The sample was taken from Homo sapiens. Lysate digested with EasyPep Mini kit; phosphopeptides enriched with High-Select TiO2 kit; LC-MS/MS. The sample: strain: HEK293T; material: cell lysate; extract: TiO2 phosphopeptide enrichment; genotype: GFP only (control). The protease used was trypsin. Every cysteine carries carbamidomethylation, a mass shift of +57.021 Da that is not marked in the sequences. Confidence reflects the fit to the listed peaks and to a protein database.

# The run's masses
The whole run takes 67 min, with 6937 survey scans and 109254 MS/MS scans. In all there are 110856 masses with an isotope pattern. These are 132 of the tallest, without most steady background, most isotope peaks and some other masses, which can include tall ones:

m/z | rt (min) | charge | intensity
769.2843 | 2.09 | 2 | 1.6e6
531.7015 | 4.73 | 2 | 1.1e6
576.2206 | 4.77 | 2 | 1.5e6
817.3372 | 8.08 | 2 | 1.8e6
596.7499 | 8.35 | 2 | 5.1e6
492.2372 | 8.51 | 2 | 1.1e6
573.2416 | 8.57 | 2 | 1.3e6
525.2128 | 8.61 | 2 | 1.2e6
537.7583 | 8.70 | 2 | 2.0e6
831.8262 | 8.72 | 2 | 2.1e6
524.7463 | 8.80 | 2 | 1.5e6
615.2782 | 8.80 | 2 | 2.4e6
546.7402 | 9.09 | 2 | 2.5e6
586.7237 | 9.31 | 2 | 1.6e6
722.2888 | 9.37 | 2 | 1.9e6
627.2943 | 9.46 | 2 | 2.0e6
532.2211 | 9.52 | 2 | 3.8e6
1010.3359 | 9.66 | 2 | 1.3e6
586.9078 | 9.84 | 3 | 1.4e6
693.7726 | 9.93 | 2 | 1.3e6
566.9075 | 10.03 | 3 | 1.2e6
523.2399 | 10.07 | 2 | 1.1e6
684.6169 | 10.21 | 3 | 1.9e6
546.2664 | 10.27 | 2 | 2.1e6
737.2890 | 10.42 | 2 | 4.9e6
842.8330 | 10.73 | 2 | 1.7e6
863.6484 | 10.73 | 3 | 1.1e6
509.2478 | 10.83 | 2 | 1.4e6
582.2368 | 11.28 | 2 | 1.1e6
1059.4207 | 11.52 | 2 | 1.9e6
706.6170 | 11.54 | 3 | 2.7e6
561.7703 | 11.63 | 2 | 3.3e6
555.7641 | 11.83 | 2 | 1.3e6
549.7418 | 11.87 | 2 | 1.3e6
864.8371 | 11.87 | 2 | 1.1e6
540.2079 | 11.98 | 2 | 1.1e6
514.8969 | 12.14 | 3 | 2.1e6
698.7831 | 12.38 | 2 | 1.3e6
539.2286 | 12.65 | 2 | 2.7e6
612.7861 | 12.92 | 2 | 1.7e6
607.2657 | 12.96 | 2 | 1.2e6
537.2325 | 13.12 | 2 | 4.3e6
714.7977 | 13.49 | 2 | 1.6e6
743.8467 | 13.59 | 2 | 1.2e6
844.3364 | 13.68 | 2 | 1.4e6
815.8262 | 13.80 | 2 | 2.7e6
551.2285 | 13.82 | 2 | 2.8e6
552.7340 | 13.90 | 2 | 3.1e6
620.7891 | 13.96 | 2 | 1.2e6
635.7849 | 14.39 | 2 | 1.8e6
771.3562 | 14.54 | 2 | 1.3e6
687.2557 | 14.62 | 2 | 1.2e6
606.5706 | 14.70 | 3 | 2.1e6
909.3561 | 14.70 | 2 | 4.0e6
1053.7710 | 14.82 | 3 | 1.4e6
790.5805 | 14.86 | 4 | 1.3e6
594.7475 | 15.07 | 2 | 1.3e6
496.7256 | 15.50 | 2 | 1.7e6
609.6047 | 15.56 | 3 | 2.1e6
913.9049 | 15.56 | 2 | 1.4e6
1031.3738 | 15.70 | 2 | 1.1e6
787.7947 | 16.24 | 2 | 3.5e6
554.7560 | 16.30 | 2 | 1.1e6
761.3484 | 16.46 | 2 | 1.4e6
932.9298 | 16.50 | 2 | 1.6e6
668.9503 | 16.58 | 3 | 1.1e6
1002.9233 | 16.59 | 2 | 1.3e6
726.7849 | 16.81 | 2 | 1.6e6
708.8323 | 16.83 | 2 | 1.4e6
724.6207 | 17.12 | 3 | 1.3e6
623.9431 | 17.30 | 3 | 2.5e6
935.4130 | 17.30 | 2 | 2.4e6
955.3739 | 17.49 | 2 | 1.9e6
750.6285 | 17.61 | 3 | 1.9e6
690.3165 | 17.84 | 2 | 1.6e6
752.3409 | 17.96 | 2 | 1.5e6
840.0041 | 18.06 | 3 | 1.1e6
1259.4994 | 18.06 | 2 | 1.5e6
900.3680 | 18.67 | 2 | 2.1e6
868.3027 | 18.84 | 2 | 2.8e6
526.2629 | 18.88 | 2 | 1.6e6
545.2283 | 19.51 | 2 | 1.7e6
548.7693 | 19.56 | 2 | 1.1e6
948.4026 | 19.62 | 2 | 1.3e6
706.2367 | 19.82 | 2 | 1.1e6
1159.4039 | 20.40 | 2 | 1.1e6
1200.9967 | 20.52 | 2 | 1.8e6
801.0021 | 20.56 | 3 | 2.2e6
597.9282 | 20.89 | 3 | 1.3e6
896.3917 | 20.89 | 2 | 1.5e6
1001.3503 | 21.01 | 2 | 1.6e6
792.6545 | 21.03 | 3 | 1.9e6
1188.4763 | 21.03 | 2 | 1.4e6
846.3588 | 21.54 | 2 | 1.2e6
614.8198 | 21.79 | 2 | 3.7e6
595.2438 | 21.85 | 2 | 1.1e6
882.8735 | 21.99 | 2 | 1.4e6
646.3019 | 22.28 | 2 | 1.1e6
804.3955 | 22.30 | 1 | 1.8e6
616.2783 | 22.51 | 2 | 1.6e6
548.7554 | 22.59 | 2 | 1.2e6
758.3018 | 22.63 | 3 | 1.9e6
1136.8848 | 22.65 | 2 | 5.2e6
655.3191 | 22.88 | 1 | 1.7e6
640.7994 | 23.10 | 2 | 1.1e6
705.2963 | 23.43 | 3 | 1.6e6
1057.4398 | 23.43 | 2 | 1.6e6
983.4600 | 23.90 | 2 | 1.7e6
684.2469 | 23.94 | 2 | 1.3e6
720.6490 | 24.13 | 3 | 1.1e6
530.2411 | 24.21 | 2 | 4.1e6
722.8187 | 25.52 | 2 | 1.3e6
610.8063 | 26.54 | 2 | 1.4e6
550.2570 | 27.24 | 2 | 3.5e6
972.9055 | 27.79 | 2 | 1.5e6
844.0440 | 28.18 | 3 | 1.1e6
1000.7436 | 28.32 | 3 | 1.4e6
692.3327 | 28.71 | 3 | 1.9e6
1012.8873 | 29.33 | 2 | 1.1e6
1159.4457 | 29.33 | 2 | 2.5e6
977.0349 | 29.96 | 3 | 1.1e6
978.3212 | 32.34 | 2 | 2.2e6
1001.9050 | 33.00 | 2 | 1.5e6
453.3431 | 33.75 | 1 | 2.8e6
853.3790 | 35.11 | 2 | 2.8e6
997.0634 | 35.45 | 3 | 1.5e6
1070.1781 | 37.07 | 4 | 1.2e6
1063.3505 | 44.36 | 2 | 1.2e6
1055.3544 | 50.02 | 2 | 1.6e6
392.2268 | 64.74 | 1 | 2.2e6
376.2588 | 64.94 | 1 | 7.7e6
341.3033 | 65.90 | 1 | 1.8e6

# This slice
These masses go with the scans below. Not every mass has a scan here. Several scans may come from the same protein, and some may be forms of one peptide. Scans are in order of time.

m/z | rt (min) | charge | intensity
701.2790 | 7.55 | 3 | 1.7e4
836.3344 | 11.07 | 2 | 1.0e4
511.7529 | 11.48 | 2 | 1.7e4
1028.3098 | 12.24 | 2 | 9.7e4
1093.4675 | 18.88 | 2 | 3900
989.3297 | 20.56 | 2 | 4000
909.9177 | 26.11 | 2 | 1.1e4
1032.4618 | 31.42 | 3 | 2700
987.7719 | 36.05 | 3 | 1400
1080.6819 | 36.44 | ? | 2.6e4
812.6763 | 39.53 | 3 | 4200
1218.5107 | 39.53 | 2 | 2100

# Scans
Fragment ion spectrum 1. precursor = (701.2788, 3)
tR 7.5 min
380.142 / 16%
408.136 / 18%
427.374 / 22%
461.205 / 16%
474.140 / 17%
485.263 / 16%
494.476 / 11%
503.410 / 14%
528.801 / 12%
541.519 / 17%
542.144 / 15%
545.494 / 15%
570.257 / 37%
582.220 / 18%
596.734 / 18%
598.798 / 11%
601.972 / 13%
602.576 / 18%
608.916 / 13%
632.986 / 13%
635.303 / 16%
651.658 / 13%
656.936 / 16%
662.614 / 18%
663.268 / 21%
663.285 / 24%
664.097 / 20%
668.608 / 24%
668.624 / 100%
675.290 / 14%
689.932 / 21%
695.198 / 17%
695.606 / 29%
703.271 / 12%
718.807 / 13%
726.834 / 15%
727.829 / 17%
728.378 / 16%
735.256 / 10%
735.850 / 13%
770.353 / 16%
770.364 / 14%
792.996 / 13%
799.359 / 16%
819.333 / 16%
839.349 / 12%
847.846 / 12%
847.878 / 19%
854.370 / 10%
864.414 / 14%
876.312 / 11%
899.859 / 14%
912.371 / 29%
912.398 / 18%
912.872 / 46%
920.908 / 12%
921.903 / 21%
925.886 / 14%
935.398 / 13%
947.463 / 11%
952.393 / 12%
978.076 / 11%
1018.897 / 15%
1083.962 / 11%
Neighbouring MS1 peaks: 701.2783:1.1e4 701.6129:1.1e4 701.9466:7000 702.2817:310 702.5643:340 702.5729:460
Candidates, best first:
1. YDEGSGGS(ph)GDEGRDEAHKR (80%)
2. YDEGS(ph)GGSGDEGRDEAHKR (5%)
Too few site-determining ions to place the modification firmly.
Peak assignments under the best match:
- 635.303: y11^2
- 718.807: y12^2
- 819.333: y15^2
- 847.846: y16^2
- 912.371: y17^2
- 408.136: b3
- 726.834: y14-98^2
- 770.353: y15-98^2
- 839.349: y16-17^2
- 920.908: y18-98^2
- 735.256: b8-98
- 380.142: a3
- 668.624: precursor-98^3
- 695.606: precursor-17^3
- 912.872: y17^2 iso1

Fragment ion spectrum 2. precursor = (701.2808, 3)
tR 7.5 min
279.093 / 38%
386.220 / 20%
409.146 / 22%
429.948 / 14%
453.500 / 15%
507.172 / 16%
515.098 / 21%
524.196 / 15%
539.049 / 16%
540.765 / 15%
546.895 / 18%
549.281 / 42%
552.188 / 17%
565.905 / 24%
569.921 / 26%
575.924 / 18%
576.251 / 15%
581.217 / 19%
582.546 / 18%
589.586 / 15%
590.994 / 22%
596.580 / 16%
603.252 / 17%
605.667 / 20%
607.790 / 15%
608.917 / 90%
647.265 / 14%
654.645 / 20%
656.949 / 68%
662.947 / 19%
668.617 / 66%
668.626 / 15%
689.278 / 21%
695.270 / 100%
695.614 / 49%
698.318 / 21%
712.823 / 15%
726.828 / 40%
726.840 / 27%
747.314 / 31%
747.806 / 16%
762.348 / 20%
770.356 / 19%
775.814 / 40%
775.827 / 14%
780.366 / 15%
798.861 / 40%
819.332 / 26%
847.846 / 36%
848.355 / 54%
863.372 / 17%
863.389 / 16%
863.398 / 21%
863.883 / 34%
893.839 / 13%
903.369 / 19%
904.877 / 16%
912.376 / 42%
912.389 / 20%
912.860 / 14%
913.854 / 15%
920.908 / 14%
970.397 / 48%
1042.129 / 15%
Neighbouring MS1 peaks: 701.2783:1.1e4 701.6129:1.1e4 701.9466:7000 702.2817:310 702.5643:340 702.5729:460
Candidates, best first:
1. YDEGSGGS(ph)GDEGRDEAHKR (90%)
Peak assignments:
- 549.281: y9^2
- 747.314: y13^2
- 775.827: y14^2
- 819.332: y15^2
- 847.846: y16^2
- 912.376: y17^2
- 279.093: b2
- 552.188: b5
- 540.765: y9-17^2
- 698.318: y13-98^2
- 726.828: y14-98^2
- 770.356: y15-98^2
- 798.861: y16-98^2
- 863.372: y17-98^2
- 903.369: y17-18^2
- 920.908: y18-98^2
- 524.196: a5
- 668.617: precursor-98^3
- 695.270: precursor-18^3
- 695.614: precursor-17^3
- 848.355: y16^2 iso1

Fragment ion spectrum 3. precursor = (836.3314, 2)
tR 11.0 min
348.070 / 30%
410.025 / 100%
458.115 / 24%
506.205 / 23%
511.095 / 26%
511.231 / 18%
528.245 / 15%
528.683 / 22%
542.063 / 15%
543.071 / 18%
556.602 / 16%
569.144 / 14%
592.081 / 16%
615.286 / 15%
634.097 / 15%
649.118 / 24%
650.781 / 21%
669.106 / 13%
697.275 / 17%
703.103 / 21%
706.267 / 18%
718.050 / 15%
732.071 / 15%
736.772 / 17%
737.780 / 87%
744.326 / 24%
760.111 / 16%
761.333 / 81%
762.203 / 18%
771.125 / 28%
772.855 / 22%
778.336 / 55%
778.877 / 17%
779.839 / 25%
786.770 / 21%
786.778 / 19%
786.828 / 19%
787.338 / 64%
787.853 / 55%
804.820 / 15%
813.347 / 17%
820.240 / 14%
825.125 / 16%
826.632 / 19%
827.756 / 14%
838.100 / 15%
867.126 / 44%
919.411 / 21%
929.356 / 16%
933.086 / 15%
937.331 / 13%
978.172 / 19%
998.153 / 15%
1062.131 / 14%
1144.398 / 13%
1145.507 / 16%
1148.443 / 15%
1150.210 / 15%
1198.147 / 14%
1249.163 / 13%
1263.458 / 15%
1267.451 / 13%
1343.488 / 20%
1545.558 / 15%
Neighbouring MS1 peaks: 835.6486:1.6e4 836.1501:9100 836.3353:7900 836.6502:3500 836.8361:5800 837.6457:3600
Candidates, best first:
1. KFDHESS(ph)PGTDEDK (85%)
2. something unlisted (15%)
Peak assignments:
- 506.205: y4
- 761.333: y7
- 1144.398: y10
- 744.326: b6
- 511.231: b4-17
- 813.347: b7-98
- 1148.443: b10-18
- 1263.458: b11-18
- 787.338: precursor-98^2

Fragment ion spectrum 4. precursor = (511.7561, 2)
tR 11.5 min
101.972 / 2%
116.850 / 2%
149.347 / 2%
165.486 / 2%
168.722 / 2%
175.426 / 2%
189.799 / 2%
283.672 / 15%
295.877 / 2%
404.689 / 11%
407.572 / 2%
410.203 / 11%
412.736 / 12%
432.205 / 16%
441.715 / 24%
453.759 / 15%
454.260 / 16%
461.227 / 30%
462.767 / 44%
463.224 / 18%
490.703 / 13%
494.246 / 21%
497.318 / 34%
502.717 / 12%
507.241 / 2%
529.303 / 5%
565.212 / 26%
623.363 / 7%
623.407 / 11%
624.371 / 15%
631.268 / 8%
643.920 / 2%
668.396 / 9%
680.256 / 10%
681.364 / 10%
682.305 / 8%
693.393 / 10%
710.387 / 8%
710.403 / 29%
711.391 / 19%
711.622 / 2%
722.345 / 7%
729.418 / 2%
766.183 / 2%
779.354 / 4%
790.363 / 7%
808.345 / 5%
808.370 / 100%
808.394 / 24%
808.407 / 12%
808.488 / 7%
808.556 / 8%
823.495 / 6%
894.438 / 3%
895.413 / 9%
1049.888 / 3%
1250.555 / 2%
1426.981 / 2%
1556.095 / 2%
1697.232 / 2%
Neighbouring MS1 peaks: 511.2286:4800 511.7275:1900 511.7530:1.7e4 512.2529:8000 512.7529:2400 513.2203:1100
Candidates, best first:
1. TLSGS(ph)PRPK (95%)
Peak assignments:
- 497.318: y4
- 808.370: y7
- 404.689: y7^2
- 461.227: y8^2
- 283.672: y5-98^2
- 623.363: y6-98
- 710.387: y7-98
- 790.363: y7-18
- 681.364: b7-98
- 462.767: precursor-98^2

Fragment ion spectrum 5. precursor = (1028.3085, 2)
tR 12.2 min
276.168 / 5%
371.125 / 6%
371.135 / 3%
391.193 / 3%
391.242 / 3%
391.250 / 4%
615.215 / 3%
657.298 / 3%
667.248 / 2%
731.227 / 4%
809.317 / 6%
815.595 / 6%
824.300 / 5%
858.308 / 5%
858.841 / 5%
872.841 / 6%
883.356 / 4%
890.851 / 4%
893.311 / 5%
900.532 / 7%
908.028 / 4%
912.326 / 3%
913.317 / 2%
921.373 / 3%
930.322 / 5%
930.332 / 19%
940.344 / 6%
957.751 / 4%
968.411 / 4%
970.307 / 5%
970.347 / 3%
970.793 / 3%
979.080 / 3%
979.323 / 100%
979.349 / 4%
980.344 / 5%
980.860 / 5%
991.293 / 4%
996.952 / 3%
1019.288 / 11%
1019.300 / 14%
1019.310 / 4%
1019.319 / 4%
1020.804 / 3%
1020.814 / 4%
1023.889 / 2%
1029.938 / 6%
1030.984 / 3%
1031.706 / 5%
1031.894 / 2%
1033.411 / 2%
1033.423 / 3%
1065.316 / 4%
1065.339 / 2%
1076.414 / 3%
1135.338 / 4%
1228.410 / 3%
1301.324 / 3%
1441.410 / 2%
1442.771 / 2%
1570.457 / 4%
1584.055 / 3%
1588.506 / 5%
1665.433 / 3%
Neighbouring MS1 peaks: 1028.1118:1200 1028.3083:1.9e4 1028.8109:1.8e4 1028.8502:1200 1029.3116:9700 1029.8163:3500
Candidates, best first:
1. KFDHES(ph)S(ph)PGT(ph)DEDKS(ph)G (98%)
Peak assignments:
- 371.135: y3
- 1065.316: y9
- 1665.433: y13
- 276.168: b2
- 391.193: b3
- 657.298: b5
- 824.300: b6
- 991.293: b7
- 1441.410: b11
- 1570.457: b12
- 1301.324: y11-98
- 893.311: b7-98
- 1228.410: b10-98
- 858.308: b14-98^2
- 979.323: precursor-98^2
- 1019.300: precursor-18^2

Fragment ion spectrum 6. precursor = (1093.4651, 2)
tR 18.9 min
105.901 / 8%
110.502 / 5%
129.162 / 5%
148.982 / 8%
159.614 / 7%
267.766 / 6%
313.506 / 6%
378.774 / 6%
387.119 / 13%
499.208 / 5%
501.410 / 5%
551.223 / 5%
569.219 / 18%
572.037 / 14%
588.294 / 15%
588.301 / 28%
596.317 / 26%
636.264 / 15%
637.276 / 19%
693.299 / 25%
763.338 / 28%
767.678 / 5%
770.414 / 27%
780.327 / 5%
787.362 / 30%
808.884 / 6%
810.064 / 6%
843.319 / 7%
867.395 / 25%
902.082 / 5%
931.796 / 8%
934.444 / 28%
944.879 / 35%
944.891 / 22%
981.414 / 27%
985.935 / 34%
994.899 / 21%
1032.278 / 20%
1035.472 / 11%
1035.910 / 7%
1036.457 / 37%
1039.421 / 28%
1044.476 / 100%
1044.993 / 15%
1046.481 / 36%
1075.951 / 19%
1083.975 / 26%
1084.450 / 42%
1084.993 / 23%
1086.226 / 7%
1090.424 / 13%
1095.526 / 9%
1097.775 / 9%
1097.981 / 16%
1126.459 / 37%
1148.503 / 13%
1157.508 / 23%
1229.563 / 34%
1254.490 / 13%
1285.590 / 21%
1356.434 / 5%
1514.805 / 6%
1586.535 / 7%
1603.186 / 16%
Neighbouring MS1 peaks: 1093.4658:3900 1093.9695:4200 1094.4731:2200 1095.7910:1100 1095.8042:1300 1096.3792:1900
Candidates, best first:
1. LSVSSNDTQESGNSSGPS(ph)PGAK (90%)
Peak assignments:
- 636.264: y6
- 693.299: y7
- 780.327: y8
- 981.414: y10
- 1254.490: y13
- 588.301: b6
- 1148.503: b11
- 787.362: b8-17
- 1044.476: precursor-98^2
- 1084.450: precursor-18^2

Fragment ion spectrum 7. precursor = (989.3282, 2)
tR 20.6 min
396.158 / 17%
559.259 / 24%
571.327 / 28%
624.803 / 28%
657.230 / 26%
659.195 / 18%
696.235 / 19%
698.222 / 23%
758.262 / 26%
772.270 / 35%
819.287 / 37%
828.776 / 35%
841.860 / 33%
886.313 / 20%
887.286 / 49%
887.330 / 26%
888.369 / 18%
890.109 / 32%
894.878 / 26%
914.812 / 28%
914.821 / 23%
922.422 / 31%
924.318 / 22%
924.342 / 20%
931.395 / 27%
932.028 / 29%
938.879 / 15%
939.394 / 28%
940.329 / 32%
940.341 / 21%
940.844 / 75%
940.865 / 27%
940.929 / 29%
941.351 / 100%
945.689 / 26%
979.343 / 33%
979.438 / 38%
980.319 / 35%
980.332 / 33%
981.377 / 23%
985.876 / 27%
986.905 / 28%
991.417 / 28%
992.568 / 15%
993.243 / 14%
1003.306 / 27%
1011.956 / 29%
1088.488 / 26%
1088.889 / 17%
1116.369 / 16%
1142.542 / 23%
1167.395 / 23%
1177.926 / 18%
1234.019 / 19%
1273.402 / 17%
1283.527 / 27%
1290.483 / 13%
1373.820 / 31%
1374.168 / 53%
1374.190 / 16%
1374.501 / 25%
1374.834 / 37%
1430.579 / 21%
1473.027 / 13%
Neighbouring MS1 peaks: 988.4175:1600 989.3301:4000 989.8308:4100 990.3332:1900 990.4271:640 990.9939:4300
Candidates, best first:
1. METKS(ph)DHEEDNMEDGM (60%)
2. MET(ph)KSDHEEDNMEDGM (30%)
Too few site-determining ions to place the modification firmly.
Peak assignments under the best match:
- 696.235: y6
- 657.230: b5
- 772.270: b6
- 1167.395: b9
- 828.776: b13^2
- 914.812: b15^2
- 559.259: b5-98
- 940.341: precursor-98^2
- 980.332: precursor-18^2

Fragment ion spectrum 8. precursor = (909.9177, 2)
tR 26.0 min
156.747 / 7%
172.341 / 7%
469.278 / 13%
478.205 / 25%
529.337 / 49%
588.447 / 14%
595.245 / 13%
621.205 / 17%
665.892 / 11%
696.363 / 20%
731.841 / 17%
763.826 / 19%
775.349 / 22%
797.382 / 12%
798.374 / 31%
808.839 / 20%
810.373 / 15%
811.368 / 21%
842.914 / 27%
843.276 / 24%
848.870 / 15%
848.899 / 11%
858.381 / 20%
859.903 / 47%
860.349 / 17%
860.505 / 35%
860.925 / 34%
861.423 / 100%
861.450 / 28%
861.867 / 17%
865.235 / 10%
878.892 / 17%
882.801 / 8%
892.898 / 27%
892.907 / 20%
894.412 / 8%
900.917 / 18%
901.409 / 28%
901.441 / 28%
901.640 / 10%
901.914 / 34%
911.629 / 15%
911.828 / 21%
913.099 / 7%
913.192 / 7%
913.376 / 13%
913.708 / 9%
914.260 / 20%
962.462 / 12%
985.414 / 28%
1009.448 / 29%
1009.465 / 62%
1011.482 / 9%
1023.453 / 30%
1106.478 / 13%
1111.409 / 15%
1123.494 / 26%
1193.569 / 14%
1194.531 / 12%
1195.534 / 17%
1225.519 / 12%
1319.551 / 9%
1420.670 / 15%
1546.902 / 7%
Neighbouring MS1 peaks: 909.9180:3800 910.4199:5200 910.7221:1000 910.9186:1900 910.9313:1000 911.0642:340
Candidates, best first:
1. SHSSPSLNPDTS(ph)PITAK (80%)
2. SHSSPSLNPDT(ph)SPITAK (5%)
Too few site-determining ions to place the modification firmly.
Peak assignments under the best match:
- 529.337: y5
- 797.382: y7
- 1009.465: y9
- 1420.670: y13
- 810.373: b8
- 1123.494: b11
- 894.412: y8-18
- 478.205: b5-18
- 1106.478: b11-17
- 860.925: precursor-98^2
- 900.917: precursor-18^2
- 901.409: precursor-17^2
- 901.914: precursor-17^2 iso1

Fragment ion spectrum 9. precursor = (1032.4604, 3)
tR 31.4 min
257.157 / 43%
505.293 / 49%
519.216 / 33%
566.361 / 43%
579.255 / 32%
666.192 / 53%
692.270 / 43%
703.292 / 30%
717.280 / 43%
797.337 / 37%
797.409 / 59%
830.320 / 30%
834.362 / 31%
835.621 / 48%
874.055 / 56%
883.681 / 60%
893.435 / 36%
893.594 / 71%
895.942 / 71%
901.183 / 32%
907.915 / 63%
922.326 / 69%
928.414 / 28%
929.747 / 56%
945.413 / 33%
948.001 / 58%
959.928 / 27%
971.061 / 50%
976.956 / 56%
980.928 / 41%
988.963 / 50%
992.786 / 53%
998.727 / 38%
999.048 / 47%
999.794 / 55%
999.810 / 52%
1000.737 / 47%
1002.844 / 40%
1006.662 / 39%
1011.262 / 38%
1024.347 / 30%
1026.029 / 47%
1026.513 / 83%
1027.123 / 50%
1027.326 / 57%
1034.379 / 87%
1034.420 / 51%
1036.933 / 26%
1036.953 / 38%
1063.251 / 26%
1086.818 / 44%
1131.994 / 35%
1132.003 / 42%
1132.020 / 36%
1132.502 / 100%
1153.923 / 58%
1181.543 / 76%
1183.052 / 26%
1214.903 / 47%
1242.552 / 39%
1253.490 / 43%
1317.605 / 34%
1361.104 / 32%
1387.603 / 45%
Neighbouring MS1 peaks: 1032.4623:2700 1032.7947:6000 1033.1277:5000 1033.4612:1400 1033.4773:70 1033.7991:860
Candidates, best first:
1. AESSSGGGTVPSSAGILEQGPS(ph)PGDGS(ph)PPKPK (30%)
2. AESSSGGGTVPS(ph)SAGILEQGPSPGDGS(ph)PPKPK (10%)
3. AESSSGGGTVPSS(ph)AGILEQGPSPGDGS(ph)PPKPK (10%)
4. AESSSGGGTVPS(ph)SAGILEQGPS(ph)PGDGSPPKPK (5%)
5. something unlisted (45%)
Too few site-determining ions to place the modification firmly.
Peak assignments under the best match:
- 566.361: y5
- 1132.003: y22^2
- 1181.543: y23^2
- 1317.605: y27^2
- 1361.104: y28^2
- 945.413: y9-17
- 1183.052: y24-98^2
- 999.794: precursor-98^3
- 1132.502: y22^2 iso1

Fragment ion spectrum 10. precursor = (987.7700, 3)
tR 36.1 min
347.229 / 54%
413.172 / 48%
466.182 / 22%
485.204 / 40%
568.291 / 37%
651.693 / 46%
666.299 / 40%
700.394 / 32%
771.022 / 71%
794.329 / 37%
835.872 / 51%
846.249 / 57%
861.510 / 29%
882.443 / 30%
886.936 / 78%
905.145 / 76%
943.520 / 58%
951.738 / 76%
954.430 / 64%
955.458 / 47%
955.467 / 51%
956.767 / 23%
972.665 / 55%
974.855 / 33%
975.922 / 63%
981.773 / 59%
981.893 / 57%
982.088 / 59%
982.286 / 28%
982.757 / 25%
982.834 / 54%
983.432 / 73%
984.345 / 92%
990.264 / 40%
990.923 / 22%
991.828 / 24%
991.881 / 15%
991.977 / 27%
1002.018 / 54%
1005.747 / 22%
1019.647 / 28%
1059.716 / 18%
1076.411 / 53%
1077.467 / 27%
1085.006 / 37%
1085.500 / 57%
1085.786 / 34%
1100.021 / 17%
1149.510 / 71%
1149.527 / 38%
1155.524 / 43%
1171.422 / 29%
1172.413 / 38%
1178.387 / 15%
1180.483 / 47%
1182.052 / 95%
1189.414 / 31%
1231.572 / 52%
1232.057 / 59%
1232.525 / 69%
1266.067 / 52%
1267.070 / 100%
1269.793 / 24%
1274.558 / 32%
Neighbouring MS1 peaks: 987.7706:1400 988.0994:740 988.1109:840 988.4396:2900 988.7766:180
Candidates, best first:
1. ETEAAYES(ph)DIPEELCGHHLPQQSLK (60%)
2. ETEAAY(ph)ESDIPEELCGHHLPQQSLK (25%)
Too few site-determining ions to place the modification firmly.
Peak assignments under the best match:
- 347.229: y3
- 700.394: y6
- 886.936: y15^2
- 1266.067: y21^2
- 794.329: b7
- 1189.414: b10
- 991.977: y17-18^2
- 1100.021: y19-98^2
- 413.172: b4-18
- 1171.422: b10-18
- 981.773: precursor-18^3
- 982.088: precursor-17^3

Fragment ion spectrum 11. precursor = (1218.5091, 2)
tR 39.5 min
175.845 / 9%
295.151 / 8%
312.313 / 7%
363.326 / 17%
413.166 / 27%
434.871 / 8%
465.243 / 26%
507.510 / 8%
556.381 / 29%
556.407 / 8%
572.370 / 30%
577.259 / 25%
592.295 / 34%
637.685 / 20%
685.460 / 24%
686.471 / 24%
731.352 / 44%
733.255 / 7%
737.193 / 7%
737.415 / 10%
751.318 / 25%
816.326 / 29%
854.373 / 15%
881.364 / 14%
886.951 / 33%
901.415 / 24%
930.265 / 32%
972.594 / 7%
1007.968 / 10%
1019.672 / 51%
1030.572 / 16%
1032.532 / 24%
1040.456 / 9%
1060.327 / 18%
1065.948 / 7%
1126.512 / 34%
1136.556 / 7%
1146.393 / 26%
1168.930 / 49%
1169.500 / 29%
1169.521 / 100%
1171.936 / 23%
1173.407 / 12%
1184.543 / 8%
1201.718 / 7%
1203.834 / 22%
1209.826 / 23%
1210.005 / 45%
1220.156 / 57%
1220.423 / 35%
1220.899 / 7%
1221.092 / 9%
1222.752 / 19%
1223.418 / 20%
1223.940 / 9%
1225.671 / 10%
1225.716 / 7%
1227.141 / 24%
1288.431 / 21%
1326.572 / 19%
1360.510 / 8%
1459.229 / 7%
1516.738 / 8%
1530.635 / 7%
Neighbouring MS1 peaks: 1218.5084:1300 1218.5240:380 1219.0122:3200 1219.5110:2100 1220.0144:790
Candidates, best first:
1. GGEFDEFVNDDT(ph)DDDLPISKK (90%)
Peak assignments:
- 572.370: y5
- 685.460: y6
- 1326.572: y11
- 901.415: y15^2
- 881.364: b8
- 1169.521: precursor-98^2
- 1210.005: precursor-17^2

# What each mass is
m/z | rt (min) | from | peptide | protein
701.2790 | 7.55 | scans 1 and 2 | YDEGSGGS(ph)GDEGRDEAHKR | RECQL5
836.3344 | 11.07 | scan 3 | KFDHESS(ph)PGTDEDK | PPIG
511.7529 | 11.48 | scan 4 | TLSGS(ph)PRPK | CABLES1
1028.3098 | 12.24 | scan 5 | KFDHES(ph)S(ph)PGT(ph)DEDKS(ph)G | PPIG
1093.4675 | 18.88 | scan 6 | LSVSSNDTQESGNSSGPS(ph)PGAK | ARFGEF1
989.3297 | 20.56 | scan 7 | METKS(ph)DHEEDNMEDGM (site uncertain) | ZEB2
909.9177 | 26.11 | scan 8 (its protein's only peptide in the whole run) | SHSSPSLNPDTS(ph)PITAK (site uncertain) | PSD3 (rests on one peptide)
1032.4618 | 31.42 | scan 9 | AESSSGGGTVPSSAGILEQGPS(ph)PGDGS(ph)PPKPK (only a guess) | ARHGAP17, if the peptide is right
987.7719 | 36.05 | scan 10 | ETEAAYES(ph)DIPEELCGHHLPQQSLK (site uncertain) | DIS3L2
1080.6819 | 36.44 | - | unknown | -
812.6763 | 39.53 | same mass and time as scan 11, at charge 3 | GGEFDEFVNDDT(ph)DDDLPISKK | CTR9
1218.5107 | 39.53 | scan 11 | GGEFDEFVNDDT(ph)DDDLPISKK | CTR9

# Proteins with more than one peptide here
- Scans 3 and 5: 2 peptides of Peptidyl-prolyl cis-trans isomerase G (PPIG, Q13427). These scans cover residues 739-754 of its 754 residues.